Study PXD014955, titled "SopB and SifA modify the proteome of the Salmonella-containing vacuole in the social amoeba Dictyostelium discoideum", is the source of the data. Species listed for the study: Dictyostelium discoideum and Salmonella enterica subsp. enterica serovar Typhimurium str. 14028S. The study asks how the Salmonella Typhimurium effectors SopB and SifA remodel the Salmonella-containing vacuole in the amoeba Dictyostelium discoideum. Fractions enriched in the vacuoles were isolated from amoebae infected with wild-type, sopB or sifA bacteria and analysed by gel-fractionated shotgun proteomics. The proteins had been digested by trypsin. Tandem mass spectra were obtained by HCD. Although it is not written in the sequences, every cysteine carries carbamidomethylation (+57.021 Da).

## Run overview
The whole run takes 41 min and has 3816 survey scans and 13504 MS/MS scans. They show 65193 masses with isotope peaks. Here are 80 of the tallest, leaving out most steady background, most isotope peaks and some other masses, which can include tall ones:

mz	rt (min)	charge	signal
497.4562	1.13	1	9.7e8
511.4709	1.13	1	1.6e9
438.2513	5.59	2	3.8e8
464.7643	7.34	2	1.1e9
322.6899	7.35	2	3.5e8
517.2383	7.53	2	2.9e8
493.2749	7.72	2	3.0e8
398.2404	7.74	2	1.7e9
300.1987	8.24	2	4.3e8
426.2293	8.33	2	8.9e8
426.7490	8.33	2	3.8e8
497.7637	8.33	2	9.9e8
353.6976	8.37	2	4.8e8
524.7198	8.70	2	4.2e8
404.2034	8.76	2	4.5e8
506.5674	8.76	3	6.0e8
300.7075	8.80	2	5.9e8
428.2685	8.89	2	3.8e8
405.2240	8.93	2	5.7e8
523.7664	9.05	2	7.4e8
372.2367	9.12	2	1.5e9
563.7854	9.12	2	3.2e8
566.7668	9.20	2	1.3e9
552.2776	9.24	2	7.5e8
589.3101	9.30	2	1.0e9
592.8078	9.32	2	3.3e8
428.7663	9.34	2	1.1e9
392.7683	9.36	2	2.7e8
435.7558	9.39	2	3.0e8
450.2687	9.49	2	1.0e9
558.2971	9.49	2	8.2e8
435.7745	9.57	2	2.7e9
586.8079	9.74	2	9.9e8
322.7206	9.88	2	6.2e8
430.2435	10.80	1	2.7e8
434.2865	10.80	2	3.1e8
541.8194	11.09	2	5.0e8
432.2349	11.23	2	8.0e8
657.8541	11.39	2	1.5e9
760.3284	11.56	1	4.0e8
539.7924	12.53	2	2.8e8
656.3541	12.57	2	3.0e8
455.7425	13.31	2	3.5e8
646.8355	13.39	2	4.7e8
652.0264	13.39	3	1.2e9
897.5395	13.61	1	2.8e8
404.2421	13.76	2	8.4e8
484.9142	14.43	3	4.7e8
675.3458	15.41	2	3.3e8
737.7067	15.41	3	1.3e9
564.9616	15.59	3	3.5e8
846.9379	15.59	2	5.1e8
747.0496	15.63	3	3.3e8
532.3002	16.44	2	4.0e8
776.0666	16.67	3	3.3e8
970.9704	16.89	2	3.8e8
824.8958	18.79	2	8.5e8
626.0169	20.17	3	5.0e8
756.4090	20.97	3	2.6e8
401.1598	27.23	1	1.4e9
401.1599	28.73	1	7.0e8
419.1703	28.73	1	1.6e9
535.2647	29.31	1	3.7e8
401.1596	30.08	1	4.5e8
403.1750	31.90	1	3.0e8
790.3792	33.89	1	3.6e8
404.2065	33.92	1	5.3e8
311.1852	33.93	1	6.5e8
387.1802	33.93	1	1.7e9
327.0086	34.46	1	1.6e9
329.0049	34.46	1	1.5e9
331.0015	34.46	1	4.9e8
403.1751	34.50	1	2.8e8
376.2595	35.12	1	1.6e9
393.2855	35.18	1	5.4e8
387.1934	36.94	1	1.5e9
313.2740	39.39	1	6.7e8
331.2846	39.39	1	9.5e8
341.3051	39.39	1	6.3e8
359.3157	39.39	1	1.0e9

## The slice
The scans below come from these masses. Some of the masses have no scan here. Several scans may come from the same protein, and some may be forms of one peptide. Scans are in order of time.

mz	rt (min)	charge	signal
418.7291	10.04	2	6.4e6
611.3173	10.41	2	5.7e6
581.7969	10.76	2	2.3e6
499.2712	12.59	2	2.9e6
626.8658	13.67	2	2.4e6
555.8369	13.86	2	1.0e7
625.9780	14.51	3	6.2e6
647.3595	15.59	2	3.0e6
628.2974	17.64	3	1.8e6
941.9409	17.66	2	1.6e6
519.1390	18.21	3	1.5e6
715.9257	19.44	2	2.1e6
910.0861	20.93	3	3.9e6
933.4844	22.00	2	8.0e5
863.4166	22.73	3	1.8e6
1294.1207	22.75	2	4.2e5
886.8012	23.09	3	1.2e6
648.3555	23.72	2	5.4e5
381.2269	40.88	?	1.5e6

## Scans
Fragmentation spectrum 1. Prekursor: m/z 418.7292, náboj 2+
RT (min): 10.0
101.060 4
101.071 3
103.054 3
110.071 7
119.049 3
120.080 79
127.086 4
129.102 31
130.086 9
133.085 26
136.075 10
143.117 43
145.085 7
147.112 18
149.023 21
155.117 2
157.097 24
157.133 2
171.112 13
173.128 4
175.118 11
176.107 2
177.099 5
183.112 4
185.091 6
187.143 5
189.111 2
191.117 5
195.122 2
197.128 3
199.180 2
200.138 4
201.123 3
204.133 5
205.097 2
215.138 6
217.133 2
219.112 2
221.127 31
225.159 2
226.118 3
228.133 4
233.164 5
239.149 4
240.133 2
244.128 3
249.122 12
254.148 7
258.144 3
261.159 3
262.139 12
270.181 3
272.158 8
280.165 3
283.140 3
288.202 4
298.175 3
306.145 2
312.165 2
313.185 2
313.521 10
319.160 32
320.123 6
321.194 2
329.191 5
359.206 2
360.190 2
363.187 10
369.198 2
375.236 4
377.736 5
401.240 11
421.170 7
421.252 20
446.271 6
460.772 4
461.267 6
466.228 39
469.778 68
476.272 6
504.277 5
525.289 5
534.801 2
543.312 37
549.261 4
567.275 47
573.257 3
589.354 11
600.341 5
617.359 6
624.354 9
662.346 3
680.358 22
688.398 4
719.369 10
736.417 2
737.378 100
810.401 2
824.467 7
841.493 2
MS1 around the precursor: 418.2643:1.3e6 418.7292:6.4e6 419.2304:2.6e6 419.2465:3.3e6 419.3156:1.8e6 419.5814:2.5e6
Annotated peaks: [(147.112, "y1 +K"), (262.139, "y2 +D"), (319.160, "y3 +G"), (466.228, "y4 +F"), (567.275, "y5 +T"), (680.358, "y6 +L"), (737.378, "y7 +G"), (157.097, "b2 +VG"), (270.181, "b3 +L"), (130.086, "y1-NH3"), (244.128, "y2-H2O"), (549.261, "y5-H2O"), (662.346, "y6-H2O"), (719.369, "y7-H2O"), (360.190, "y7-H2O++"), (129.102, "a2"), (143.117, "GL-CO internal"), (171.112, "GL internal"), (187.143, "LT-CO internal"), (197.128, "LT-H2O internal"), (205.097, "FG internal"), (215.138, "LT internal"), (221.127, "TF-CO internal"), (249.122, "TF internal"), (254.148, "GLT-H2O internal"), (272.158, "GLT internal"), (306.145, "TFG internal"), (320.123, "FGD internal"), (421.170, "TFGD internal"), (120.080, "imm(F)")]
Candidates:
  VGLTFGDK | 99%

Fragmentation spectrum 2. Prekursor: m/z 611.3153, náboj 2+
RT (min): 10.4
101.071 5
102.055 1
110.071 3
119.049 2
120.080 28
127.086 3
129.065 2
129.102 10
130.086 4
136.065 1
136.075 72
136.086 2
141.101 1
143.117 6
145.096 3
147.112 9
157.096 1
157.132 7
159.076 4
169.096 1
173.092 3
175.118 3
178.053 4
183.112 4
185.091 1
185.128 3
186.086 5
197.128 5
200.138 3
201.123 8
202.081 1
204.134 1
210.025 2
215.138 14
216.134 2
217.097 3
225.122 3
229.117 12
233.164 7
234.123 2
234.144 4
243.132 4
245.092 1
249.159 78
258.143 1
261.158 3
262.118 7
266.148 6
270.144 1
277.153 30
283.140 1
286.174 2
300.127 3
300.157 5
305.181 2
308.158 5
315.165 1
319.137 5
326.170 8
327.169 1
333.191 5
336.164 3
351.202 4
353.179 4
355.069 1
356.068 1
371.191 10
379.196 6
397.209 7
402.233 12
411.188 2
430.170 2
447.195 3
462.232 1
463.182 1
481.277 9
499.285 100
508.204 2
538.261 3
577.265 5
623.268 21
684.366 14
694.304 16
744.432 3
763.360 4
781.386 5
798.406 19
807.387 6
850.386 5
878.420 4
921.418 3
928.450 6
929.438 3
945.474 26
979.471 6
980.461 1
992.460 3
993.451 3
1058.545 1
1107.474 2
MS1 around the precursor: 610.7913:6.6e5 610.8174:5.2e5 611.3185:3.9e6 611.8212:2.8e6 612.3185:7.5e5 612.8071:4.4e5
Annotated peaks: [(147.112, "y1 +K"), (234.144, "y2 +S"), (305.181, "y3 +A"), (402.233, "y4 +P"), (499.285, "y5 +P"), (684.366, "y7 +GQ"), (798.406, "y8 +N"), (945.474, "y9 +F"), (277.153, "b2 +YL"), (538.261, "b4 +FN"), (129.102, "y1-H2O"), (130.086, "y1-NH3"), (216.134, "y2-H2O"), (481.277, "y5-H2O"), (781.386, "y8-NH3"), (928.450, "y9-NH3"), (249.159, "a2"), (141.101, "PA-CO internal"), (159.076, "AS internal"), (169.096, "PA internal"), (186.086, "GQ internal"), (233.164, "LF-CO internal"), (234.123, "FN-CO internal"), (261.158, "LF internal"), (262.118, "FN internal"), (266.148, "PPA internal"), (283.140, "GQP internal"), (300.127, "NGQ internal"), (319.137, "FNG internal"), (353.179, "PPAS internal"), (447.195, "FNGQ internal"), (101.071, "imm(Q)"), (120.080, "imm(F)"), (136.075, "imm(Y)")]
Candidates:
  YLFNGQPPASK | 99%

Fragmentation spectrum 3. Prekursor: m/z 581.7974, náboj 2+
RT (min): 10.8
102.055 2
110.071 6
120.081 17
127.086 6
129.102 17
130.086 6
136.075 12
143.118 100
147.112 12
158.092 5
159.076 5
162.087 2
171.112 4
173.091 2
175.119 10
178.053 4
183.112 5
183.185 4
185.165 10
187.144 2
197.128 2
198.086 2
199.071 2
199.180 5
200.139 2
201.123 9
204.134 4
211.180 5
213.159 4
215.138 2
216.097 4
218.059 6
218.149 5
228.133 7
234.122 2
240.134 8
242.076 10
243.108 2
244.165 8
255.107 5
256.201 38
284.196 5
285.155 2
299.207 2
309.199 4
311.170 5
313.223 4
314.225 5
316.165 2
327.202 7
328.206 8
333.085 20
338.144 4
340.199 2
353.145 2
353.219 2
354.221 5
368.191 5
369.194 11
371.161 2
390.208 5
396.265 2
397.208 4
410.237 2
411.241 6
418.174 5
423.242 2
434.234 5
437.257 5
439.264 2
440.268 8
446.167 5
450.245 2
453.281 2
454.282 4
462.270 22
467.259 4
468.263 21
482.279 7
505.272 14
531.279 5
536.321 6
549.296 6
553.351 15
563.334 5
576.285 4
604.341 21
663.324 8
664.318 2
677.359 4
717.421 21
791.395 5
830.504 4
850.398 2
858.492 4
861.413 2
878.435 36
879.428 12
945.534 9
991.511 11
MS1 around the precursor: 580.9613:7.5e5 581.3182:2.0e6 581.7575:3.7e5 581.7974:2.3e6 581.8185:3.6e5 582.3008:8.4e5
Annotated peaks: [(175.119, "y1 +R"), (434.234, "y4 +TTG"), (505.272, "y5 +A"), (604.341, "y6 +V"), (717.421, "y7 +L"), (830.504, "y8 +I"), (945.534, "y9 +D"), (218.059, "b2 +GC"), (333.085, "b3 +D"), (446.167, "b4 +I"), (158.092, "y1-NH3"), (316.165, "y3-NH3"), (418.174, "a4")]
Candidates:
  GCDILVATTGR | 99%

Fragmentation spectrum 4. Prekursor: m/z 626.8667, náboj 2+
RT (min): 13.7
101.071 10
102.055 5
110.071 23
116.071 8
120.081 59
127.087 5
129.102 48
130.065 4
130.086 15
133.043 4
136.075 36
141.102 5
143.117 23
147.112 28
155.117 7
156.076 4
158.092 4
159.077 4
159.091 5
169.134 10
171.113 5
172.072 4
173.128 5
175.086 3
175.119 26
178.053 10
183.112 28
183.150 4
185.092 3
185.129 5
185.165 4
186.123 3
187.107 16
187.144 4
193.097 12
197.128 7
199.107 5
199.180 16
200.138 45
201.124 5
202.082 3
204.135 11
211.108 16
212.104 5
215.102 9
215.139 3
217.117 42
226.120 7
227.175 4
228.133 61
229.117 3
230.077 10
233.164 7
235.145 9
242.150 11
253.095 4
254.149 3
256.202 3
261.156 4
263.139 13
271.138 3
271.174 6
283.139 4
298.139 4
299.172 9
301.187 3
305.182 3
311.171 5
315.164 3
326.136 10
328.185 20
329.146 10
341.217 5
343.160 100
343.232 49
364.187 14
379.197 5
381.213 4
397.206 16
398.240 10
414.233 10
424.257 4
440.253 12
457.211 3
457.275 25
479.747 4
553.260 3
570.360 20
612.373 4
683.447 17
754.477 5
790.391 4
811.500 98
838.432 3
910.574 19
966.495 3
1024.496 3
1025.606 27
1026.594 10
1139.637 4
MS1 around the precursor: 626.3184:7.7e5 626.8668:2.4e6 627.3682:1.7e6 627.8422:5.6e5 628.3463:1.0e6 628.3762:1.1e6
Annotated peaks: [(147.112, "y1 +K"), (343.232, "y3 +PV"), (457.275, "y4 +N"), (570.360, "y5 +I"), (683.447, "y6 +I"), (754.477, "y7 +A"), (811.500, "y8 +G"), (910.574, "y9 +V"), (1025.606, "y10 +D"), (1139.637, "y11 +N"), (228.133, "b2 +LN"), (343.160, "b3 +D"), (129.102, "y1-H2O"), (130.086, "y1-NH3"), (440.253, "y4-NH3"), (211.108, "b2-NH3"), (326.136, "b3-NH3"), (553.260, "b6-NH3"), (200.138, "a2"), (315.164, "a3"), (169.134, "PV-CO internal"), (185.129, "AI internal"), (187.107, "DV-CO internal"), (197.128, "PV internal"), (199.180, "II-CO internal"), (202.082, "ND-CO internal"), (212.104, "NP internal"), (215.102, "DV internal"), (227.175, "II internal"), (230.077, "ND internal"), (242.150, "GAI internal"), (311.171, "NPV internal"), (329.146, "NDV internal"), (341.217, "IIN internal"), (424.257, "INPV internal")]
Candidates:
  LNDVGAIINPVK | 99%

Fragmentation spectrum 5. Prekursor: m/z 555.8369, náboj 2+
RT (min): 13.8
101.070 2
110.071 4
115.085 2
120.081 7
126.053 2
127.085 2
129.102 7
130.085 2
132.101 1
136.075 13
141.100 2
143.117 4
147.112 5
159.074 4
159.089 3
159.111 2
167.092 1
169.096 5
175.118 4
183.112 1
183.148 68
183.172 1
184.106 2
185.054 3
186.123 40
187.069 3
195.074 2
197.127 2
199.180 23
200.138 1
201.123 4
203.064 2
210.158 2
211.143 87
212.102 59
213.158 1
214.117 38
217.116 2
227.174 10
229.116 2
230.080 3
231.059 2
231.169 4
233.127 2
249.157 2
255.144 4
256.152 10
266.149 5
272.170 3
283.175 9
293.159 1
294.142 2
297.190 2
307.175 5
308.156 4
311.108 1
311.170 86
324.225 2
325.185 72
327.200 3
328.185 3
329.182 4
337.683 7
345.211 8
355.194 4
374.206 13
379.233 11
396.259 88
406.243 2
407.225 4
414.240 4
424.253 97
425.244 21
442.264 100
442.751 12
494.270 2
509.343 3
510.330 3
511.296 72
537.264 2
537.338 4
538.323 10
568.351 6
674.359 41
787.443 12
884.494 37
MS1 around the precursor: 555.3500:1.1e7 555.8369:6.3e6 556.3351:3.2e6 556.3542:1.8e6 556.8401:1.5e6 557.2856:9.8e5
Annotated peaks: [(175.118, "y1 +R"), (272.170, "y2 +P"), (414.240, "y4 +AA"), (511.296, "y5 +P"), (256.152, "y5++"), (674.359, "y6 +Y"), (337.683, "y6++"), (787.443, "y7 +L"), (884.494, "y8 +P"), (442.751, "y8++"), (227.174, "b2 +IL"), (324.225, "b3 +P"), (255.144, "y2-NH3"), (494.270, "y5-NH3"), (199.180, "a2"), (374.206, "PLY internal"), (136.075, "imm(Y)")]
Candidates:
  ILPLYPAAPR | 98%

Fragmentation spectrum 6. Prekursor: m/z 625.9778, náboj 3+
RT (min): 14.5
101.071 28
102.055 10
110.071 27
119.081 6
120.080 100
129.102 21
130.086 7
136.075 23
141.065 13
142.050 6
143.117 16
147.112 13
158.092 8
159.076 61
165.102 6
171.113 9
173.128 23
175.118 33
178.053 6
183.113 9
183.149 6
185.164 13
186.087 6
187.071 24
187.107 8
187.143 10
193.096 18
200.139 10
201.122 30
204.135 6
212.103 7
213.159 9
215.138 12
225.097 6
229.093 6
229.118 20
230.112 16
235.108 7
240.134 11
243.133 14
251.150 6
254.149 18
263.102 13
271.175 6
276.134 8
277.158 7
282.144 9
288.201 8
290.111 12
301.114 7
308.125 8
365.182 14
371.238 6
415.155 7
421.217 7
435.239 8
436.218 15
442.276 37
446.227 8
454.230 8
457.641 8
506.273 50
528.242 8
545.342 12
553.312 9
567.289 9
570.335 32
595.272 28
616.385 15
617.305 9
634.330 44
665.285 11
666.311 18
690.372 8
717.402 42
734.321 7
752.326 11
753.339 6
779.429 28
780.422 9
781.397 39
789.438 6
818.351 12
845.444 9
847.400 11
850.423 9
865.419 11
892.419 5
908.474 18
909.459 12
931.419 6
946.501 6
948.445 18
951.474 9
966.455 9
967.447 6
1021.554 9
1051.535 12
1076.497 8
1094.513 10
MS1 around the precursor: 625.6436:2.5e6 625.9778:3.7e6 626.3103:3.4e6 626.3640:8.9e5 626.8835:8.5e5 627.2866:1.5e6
Annotated peaks: [(175.118, "y1 +R"), (288.201, "y2 +L"), (435.239, "y3 +M[+15.9949]"), (506.273, "y4 +A"), (634.330, "y5 +Q"), (781.397, "y6 +F"), (909.459, "y7 +Q"), (187.071, "b2 +DA"), (301.114, "b3 +N"), (415.155, "b4 +N"), (528.242, "b5 +I"), (752.326, "b7 +HS"), (865.419, "b8 +L"), (966.455, "b9 +T"), (1094.513, "b10 +Q"), (158.092, "y1-NH3"), (271.175, "y2-NH3"), (371.238, "y3-CH4SO"), (442.276, "y4-CH4SO"), (570.335, "y5-CH4SO"), (617.305, "y5-NH3"), (717.402, "y6-CH4SO"), (892.419, "y7-NH3"), (946.501, "y8-CH4SO"), (734.321, "b7-H2O"), (847.400, "b8-H2O"), (948.445, "b9-H2O"), (1076.497, "b10-H2O"), (159.076, "a2"), (101.071, "imm(Q)"), (110.071, "imm(H)"), (120.080, "imm(F)")]
Candidates:
  DANNIHSLTQFQAM[+15.9949]LR selected as M+1 | 99%

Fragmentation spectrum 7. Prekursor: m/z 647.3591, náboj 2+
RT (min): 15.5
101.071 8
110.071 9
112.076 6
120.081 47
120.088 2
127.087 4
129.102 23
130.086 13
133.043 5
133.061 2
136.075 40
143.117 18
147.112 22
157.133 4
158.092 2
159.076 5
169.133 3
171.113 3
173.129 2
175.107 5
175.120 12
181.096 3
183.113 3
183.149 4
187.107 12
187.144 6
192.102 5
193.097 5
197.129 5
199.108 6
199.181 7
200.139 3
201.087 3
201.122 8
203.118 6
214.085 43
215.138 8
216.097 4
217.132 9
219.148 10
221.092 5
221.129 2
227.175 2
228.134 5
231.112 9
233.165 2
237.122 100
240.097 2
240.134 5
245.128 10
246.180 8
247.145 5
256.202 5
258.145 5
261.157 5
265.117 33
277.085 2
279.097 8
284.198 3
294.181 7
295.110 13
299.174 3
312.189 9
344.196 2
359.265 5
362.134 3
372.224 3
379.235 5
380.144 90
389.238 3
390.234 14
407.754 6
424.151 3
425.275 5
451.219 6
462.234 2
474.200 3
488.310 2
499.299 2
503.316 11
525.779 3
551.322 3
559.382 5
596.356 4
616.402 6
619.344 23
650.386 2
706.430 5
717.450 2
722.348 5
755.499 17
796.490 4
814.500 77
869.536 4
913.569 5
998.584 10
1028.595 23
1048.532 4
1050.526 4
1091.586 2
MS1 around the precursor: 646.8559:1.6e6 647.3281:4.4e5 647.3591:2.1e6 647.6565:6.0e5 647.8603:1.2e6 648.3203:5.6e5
Annotated peaks: [(147.112, "y1 +K"), (246.180, "y2 +V"), (390.234, "y4 +GS"), (503.316, "y5 +I"), (616.402, "y6 +I"), (717.450, "y7 +T"), (814.500, "y8 +P"), (407.754, "y8++"), (913.569, "y9 +V"), (1028.595, "y10 +D"), (265.117, "b2 +TY"), (380.144, "b3 +D"), (129.102, "y1-H2O"), (130.086, "y1-NH3"), (372.224, "y4-H2O"), (796.490, "y8-H2O"), (362.134, "b3-H2O"), (237.122, "a2"), (143.117, "IG-CO internal"), (169.133, "VP-CO internal"), (171.113, "IG internal"), (181.096, "PT-H2O internal"), (187.107, "SV internal"), (187.144, "TI-CO internal"), (197.129, "VP internal"), (199.108, "PT internal"), (199.181, "II-CO internal"), (215.138, "TI internal"), (227.175, "II internal"), (240.134, "IGS-H2O internal"), (258.145, "IGS internal"), (279.097, "YD internal"), (284.198, "IIG internal"), (294.181, "PTI-H2O internal"), (312.189, "PTI internal"), (425.275, "PTII internal"), (136.075, "imm(Y)")]
Candidates:
  TYDVPTIIGSVK selected as M+1 | 99%

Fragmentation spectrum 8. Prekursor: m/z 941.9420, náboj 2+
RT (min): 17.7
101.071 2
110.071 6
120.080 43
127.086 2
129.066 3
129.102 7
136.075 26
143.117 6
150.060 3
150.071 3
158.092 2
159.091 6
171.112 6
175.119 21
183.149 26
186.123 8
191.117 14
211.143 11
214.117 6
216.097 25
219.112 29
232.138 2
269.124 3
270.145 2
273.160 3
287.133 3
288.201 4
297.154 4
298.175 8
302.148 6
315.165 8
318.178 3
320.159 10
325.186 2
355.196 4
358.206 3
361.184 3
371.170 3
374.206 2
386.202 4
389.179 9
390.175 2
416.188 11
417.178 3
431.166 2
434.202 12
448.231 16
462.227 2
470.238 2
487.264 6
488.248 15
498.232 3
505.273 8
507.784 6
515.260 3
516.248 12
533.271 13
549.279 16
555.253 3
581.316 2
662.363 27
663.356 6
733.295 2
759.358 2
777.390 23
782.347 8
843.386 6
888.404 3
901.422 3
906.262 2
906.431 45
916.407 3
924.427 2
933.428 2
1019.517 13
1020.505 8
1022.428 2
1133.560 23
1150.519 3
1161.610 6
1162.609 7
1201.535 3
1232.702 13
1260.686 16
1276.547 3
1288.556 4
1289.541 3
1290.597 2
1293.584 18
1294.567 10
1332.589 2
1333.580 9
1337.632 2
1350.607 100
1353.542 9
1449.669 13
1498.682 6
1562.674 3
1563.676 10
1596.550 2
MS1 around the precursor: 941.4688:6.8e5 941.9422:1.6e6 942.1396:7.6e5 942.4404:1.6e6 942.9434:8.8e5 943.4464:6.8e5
Annotated peaks: [(175.119, "y1 +R"), (288.201, "y2 +L"), (448.231, "y3 +C"), (549.279, "y4 +T"), (662.363, "y5 +L"), (777.390, "y6 +D"), (906.431, "y7 +E"), (1019.517, "y8 +I"), (1133.560, "y9 +N"), (1293.584, "y10 +C"), (1350.607, "y11 +G"), (1449.669, "y12 +V"), (219.112, "b2 +FA"), (320.159, "b3 +T"), (434.202, "b4 +N"), (533.271, "b5 +V"), (158.092, "y1-NH3"), (1332.589, "y11-H2O"), (1333.580, "y11-NH3"), (302.148, "b3-H2O"), (416.188, "b4-H2O"), (417.178, "b4-NH3"), (515.260, "b5-H2O"), (516.248, "b5-NH3"), (733.295, "b7-NH3"), (191.117, "a2"), (505.273, "a5"), (933.428, "precursor-NH3++"), (186.123, "NV-CO internal"), (214.117, "NV internal"), (216.097, "TN internal"), (269.124, "ATN-H2O internal"), (287.133, "ATN internal"), (297.154, "TNV-H2O internal"), (315.165, "TNV internal"), (386.202, "ATNV internal"), (431.166, "NVGC internal"), (488.248, "LTCL internal"), (120.080, "imm(F)")]
Candidates:
  FATNVGCNIEDLTCLR | 99%

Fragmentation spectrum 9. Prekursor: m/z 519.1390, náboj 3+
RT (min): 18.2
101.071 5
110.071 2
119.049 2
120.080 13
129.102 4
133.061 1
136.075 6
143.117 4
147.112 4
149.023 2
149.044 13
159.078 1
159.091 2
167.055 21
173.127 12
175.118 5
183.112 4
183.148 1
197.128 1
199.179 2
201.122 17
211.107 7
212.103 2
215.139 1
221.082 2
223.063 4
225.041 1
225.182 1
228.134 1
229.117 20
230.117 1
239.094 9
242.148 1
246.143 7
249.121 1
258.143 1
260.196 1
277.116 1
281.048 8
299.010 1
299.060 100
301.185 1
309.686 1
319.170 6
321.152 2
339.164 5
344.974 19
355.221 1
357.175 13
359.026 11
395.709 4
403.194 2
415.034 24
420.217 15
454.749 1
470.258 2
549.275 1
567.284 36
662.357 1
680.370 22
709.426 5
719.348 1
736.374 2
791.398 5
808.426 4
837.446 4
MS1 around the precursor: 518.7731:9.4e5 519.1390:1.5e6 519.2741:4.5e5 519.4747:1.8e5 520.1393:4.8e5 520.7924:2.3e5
Annotated peaks: no assignments
Candidates: unknown

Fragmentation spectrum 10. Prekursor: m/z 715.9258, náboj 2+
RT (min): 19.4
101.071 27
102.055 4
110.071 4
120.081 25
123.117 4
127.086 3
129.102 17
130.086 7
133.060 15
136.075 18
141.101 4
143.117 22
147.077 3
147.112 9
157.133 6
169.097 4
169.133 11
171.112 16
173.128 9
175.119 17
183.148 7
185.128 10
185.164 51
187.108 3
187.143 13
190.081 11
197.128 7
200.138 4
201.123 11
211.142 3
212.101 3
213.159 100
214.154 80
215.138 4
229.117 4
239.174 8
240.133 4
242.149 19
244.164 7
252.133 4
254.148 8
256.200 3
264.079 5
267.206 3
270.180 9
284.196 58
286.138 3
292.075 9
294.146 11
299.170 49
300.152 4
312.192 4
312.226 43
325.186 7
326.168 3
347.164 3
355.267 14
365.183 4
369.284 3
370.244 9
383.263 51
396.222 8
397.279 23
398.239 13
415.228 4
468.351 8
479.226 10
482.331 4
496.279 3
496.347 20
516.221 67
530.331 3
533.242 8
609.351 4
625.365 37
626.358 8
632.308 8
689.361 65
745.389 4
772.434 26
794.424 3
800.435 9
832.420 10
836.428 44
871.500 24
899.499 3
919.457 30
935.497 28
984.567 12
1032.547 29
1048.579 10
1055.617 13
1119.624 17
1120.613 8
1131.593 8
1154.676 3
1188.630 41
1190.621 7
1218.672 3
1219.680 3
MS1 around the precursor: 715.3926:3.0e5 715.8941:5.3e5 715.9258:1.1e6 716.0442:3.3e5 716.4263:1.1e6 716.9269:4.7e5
Annotated peaks: [(147.112, "y1 +K"), (294.146, "y2 +M[+15.9949]"), (365.183, "y3 +A"), (479.226, "y4 +N"), (689.361, "y6 +PL"), (836.428, "y7 +F"), (935.497, "y8 +V"), (1048.579, "y9 +I"), (1119.624, "y10 +A"), (213.159, "b2 +VL"), (312.226, "b3 +V"), (383.263, "b4 +A"), (496.347, "b5 +I"), (129.102, "y1-H2O"), (130.086, "y1-NH3"), (415.228, "y4-CH4SO"), (625.365, "y6-CH4SO"), (772.434, "y7-CH4SO"), (871.500, "y8-CH4SO"), (1055.617, "y10-CH4SO"), (185.164, "a2"), (355.267, "a4"), (468.351, "a5"), (284.196, "LVA internal"), (299.170, "LNA internal"), (325.186, "PLN internal"), (396.222, "PLNA internal"), (397.279, "LVAI internal"), (120.081, "imm(F)")]
Candidates:
  VLVAIVFPLNAM[+15.9949]K | 99%

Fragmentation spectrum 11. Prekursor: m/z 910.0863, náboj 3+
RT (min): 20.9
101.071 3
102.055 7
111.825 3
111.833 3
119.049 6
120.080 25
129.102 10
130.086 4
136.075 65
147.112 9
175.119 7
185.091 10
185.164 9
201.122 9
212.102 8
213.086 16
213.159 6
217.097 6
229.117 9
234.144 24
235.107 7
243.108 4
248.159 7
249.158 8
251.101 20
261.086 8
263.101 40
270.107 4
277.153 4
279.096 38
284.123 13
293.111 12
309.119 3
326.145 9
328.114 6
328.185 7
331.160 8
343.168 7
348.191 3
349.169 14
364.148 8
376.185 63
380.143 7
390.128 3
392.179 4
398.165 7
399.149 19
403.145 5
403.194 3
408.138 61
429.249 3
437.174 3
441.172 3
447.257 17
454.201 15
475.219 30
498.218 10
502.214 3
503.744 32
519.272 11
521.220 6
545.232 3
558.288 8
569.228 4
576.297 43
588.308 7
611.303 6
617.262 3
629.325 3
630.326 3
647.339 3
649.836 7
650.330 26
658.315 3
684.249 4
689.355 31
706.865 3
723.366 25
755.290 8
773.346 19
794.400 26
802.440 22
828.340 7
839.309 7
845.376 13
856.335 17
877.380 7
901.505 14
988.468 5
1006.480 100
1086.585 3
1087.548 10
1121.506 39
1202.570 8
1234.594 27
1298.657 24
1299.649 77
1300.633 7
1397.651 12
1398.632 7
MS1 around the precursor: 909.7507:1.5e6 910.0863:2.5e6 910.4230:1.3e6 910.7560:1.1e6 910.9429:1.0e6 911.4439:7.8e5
Annotated peaks: [(147.112, "y1 +K"), (234.144, "y2 +S"), (349.169, "y3 +D"), (519.272, "y5 +GI"), (723.366, "y7 +FG"), (794.400, "y8 +A"), (1006.480, "y10 +PD"), (503.744, "y10++"), (1121.506, "y11 +D"), (1234.594, "y12 +L"), (1397.651, "y13 +Y"), (263.101, "b2 +FD"), (376.185, "b3 +L"), (576.297, "b5 +VT"), (647.339, "b6 +A"), (129.102, "y1-H2O"), (130.086, "y1-NH3"), (331.160, "y3-H2O"), (988.468, "y10-H2O"), (558.288, "b5-H2O"), (629.325, "b6-H2O"), (235.107, "a2"), (348.191, "a3"), (185.091, "DP-CO internal"), (185.164, "LV-CO internal"), (201.122, "VT internal"), (212.102, "PN internal"), (213.086, "DP internal"), (213.159, "LV internal"), (229.117, "DL internal"), (243.108, "NQ internal"), (249.158, "YL-CO internal"), (277.153, "YL internal"), (284.123, "PDA internal"), (326.145, "PNN internal"), (328.114, "DDP internal"), (328.185, "DLV internal"), (392.179, "YLD internal"), (399.149, "ADDP internal"), (403.145, "TADD internal"), (441.172, "DPNN internal"), (454.201, "PNNQ internal"), (545.232, "PDAFGG internal"), (617.262, "PNNQY internal"), (101.071, "imm(Q)"), (120.080, "imm(F)"), (136.075, "imm(Y)"), (630.326, "b6-H2O iso1")]
Candidates:
  FDLVTADDPNNQYLDPDAFGGIDSK selected as M+1 | 98%

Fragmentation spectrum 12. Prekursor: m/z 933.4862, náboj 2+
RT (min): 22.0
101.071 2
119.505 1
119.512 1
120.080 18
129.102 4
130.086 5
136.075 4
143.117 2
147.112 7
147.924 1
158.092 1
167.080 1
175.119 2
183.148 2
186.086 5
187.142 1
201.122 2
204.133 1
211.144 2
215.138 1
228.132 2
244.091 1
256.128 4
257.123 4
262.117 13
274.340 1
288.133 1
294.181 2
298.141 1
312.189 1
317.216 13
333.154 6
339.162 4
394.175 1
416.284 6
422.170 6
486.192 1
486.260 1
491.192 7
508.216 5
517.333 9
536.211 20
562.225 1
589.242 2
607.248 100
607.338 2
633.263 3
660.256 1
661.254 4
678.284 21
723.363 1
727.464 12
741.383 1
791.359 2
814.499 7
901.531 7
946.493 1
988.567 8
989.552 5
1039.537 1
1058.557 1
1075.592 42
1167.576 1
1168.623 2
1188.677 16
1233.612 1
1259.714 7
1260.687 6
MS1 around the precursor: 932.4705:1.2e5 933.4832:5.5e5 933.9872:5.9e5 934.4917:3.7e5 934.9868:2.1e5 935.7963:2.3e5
Annotated peaks: [(147.112, "y1 +K"), (317.216, "y3 +GL"), (416.284, "y4 +V"), (517.333, "y5 +T"), (727.464, "y7 +PL"), (814.499, "y8 +S"), (901.531, "y9 +S"), (988.567, "y10 +S"), (1075.592, "y11 +S"), (1188.677, "y12 +I"), (1259.714, "y13 +A"), (422.170, "b3 +[-17.0265]-QYF"), (536.211, "b4 +N"), (607.248, "b5 +A"), (678.284, "b6 +A"), (129.102, "y1-H2O"), (130.086, "y1-NH3"), (1058.557, "y11-NH3"), (589.242, "b5-H2O"), (661.254, "b6-NH3"), (394.175, "a3"), (508.216, "a4"), (158.092, "NA-CO internal"), (183.148, "PL-CO internal"), (186.086, "NA internal"), (187.142, "LT-CO internal"), (201.122, "IS internal"), (211.144, "PL internal"), (215.138, "LT internal"), (257.123, "NAA internal"), (262.117, "FN internal"), (294.181, "PLT-H2O internal"), (312.189, "PLT internal"), (333.154, "FNA internal"), (101.071, "imm(Q)"), (120.080, "imm(F)"), (136.075, "imm(Y)")]
Candidates:
  [-17.0265]-QYFNAAISSSSPLTVGLK | 99%

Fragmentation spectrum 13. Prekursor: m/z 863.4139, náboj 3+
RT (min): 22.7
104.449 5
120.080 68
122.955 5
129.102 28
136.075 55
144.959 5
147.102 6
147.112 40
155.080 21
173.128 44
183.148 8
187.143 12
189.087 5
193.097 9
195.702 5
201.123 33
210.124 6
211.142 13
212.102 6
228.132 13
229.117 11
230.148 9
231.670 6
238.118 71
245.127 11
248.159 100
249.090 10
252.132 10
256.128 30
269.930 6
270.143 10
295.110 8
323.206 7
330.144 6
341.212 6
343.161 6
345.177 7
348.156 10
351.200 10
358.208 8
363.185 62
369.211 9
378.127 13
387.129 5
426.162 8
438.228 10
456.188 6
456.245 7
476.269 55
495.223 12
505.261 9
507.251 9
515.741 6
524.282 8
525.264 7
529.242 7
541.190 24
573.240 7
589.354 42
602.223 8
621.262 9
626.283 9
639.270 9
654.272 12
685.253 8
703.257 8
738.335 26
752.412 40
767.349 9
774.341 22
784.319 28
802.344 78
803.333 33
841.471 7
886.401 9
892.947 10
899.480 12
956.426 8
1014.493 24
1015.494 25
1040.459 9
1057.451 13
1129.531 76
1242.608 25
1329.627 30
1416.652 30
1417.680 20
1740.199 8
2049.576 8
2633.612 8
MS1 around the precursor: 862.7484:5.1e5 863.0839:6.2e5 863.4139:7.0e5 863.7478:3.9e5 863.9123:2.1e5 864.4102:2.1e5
Annotated peaks: [(147.112, "y1 +K"), (248.159, "y2 +T"), (363.185, "y3 +D"), (476.269, "y4 +L"), (589.354, "y5 +L"), (752.412, "y6 +Y"), (899.480, "y7 +F"), (1129.531, "y9 +DD"), (1242.608, "y10 +I"), (892.947, "y16++"), (201.123, "b2 +VT"), (348.156, "b3 +M[+15.9949]"), (495.223, "b4 +F"), (639.270, "b6 +SG"), (802.344, "b7 +Y"), (1057.451, "b10 +PGT"), (129.102, "y1-H2O"), (230.148, "y2-H2O"), (345.177, "y3-H2O"), (330.144, "b3-H2O"), (621.262, "b6-H2O"), (784.319, "b7-H2O"), (173.128, "a2"), (774.341, "a7"), (155.080, "PG internal"), (229.117, "ID internal"), (238.118, "PGT-H2O internal"), (249.090, "TM[+15.9949] internal"), (256.128, "PGT internal"), (295.110, "M[+15.9949]F internal"), (369.211, "PGTL internal"), (378.127, "DDF internal"), (426.162, "DFY internal"), (456.245, "PGTLS internal"), (505.261, "YLLD internal"), (541.190, "DDFY internal"), (120.080, "imm(F)"), (136.075, "imm(Y)")]
Candidates:
  VTM[+15.9949]FSGYPGTLSSIDDFYLLDTK selected as M+2 | 99%

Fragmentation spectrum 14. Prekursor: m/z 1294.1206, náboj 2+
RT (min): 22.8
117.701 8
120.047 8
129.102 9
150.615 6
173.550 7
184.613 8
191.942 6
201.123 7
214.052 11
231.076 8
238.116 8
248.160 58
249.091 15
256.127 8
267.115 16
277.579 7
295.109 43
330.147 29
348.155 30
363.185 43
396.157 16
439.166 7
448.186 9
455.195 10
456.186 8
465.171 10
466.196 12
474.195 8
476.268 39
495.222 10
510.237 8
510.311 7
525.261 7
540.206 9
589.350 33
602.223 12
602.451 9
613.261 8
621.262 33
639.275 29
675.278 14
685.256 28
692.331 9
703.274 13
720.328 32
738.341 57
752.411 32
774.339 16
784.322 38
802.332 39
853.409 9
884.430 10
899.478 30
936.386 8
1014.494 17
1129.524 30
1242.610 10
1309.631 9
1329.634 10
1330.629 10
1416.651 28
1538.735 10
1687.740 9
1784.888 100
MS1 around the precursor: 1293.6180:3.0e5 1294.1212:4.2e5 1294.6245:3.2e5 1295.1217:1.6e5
Annotated peaks: [(248.160, "y2 +TK"), (363.185, "y3 +D"), (476.268, "y4 +L"), (589.350, "y5 +L"), (752.411, "y6 +Y"), (899.478, "y7 +F"), (1014.494, "y8 +D"), (1129.524, "y9 +D"), (1242.610, "y10 +I"), (1329.634, "y11 +S"), (1784.888, "y16"), (201.123, "b2 +VT"), (348.155, "b3 +M[+15.9949]"), (495.222, "b4 +F"), (639.275, "b6 +SG"), (802.332, "b7 +Y"), (1687.740, "b16"), (129.102, "y1-H2O"), (884.430, "y16-NH3++"), (330.147, "b3-H2O"), (621.262, "b6-H2O"), (738.341, "b7-CH4SO"), (784.322, "b7-H2O"), (774.339, "a7"), (238.116, "PGT-H2O internal"), (256.127, "PGT internal"), (267.115, "M[+15.9949]F-CO internal"), (295.109, "M[+15.9949]F internal"), (396.157, "TM[+15.9949]F internal"), (1330.629, "y11 iso1")]
Candidates:
  VTM[+15.9949]FSGYPGTLSSIDDFYLLDTK selected as M+1 | 99%

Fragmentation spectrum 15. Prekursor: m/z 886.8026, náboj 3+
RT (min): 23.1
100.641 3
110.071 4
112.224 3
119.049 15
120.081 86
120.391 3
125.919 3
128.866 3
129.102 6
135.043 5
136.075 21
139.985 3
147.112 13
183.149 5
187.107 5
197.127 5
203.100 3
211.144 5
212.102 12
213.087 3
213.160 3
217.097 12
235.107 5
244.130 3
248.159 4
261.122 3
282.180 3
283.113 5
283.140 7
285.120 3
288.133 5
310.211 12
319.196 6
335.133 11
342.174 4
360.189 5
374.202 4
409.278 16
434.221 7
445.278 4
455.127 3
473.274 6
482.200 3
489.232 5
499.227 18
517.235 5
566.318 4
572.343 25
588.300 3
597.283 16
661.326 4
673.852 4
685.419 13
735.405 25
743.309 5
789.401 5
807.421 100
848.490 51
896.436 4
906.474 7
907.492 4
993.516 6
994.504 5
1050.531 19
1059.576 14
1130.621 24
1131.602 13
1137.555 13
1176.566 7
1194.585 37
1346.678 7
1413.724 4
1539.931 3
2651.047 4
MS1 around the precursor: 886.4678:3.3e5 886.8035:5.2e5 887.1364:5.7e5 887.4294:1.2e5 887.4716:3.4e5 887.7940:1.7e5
Annotated peaks: [(147.112, "y1 +K"), (248.159, "y2 +T"), (319.196, "y3 +A"), (434.221, "y4 +D"), (597.283, "y5 +Y"), (807.421, "y7 +PL"), (906.474, "y8 +V"), (993.516, "y9 +S"), (1050.531, "y10 +G"), (1137.555, "y11 +S"), (1194.585, "y12 +G"), (261.122, "b2 +YP"), (360.189, "b3 +V"), (473.274, "b4 +I"), (572.343, "b5 +V"), (735.405, "b6 +Y"), (848.490, "b7 +I"), (1059.576, "b10 +PGG"), (1130.621, "b11 +A"), (129.102, "y1-H2O"), (789.401, "y7-H2O"), (1176.566, "y12-H2O"), (896.436, "y19-H2O++"), (342.174, "b3-H2O"), (445.278, "a4"), (183.149, "IP-CO internal"), (187.107, "SV internal"), (197.127, "PV internal"), (211.144, "IP internal"), (212.102, "PGG internal"), (213.160, "VI internal"), (217.097, "FS-H2O internal"), (235.107, "FS internal"), (244.130, "SVG internal"), (283.140, "PGGA internal"), (310.211, "PVI internal"), (374.202, "YIP internal"), (409.278, "PVIV internal"), (489.232, "PLYD internal"), (517.235, "PGGAFS internal"), (685.419, "PVIVYI internal"), (120.081, "imm(F)"), (136.075, "imm(Y)")]
Candidates:
  YPVIVYIPGGAFSVGSGSVPLYDATK selected as M+1 | 99%

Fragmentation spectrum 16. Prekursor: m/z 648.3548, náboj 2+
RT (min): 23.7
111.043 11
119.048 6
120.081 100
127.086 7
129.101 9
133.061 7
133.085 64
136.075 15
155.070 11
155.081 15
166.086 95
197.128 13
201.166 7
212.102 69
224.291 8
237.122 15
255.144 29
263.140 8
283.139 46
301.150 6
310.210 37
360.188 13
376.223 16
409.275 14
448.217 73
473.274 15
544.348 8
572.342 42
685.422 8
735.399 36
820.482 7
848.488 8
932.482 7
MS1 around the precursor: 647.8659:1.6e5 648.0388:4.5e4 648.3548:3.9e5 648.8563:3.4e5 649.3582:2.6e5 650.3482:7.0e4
Annotated peaks: [(166.086, "y1 +F"), (237.122, "y2 +A"), (448.217, "y5 +PGG"), (360.188, "b3 +YPV"), (473.274, "b4 +I"), (572.342, "b5 +V"), (735.399, "b6 +Y"), (848.488, "b7 +I"), (544.348, "a5"), (127.086, "PG-CO internal"), (155.081, "PG internal"), (197.128, "PV internal"), (212.102, "PGG internal"), (263.140, "VY internal"), (283.139, "PGGA internal"), (310.210, "PVI internal"), (376.223, "IVY internal"), (685.422, "PVIVYI internal"), (120.081, "imm(F)"), (136.075, "imm(Y)")]
Candidates:
  YPVIVYIPGGAF | 99%

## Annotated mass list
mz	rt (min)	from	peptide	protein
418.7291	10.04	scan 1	VGLTFGDK	D2
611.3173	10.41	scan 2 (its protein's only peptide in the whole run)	YLFNGQPPASK	plbA (rests on one peptide)
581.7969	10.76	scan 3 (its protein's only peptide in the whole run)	GCDILVATTGR	ddx3 (rests on one peptide)
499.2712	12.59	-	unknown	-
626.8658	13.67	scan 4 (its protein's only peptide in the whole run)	LNDVGAIINPVK	DDB_G0274775 (rests on one peptide)
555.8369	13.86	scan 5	ILPLYPAAPR	D2
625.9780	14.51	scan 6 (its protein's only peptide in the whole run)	DANNIHSLTQFQAM[+15.9949]LR selected as M+1	plbA (rests on one peptide)
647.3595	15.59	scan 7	TYDVPTIIGSVK selected as M+1	a variant or close relative of D2
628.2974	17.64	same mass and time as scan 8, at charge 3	FATNVGCNIEDLTCLR	D2
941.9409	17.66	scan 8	FATNVGCNIEDLTCLR	D2
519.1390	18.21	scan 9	unknown	-
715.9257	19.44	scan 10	VLVAIVFPLNAM[+15.9949]K	D2
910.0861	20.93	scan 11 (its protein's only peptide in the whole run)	FDLVTADDPNNQYLDPDAFGGIDSK selected as M+1	plbA (rests on one peptide)
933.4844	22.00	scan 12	[-17.0265]-QYFNAAISSSSPLTVGLK	D2
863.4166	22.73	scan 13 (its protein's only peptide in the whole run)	VTM[+15.9949]FSGYPGTLSSIDDFYLLDTK selected as M+2	plbA (rests on one peptide)
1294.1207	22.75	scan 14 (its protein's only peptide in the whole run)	VTM[+15.9949]FSGYPGTLSSIDDFYLLDTK selected as M+1	plbA (rests on one peptide)
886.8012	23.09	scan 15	YPVIVYIPGGAFSVGSGSVPLYDATK selected as M+1	D2
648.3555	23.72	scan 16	YPVIVYIPGGAF	D2
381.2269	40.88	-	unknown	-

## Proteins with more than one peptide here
- Scans 1, 5, 7, 8, 10, 12, 15 and 16: 8 peptides of cAMP-regulated D2 protein (D2, P18142) or of its close relatives.
- Scans 2, 6, 11, 13 and 14: 4 peptides of Phospholipase B-like protein A (plbA, Q550U9). These scans cover residues 262-295, 439-454 and 476-500 of its 574 residues.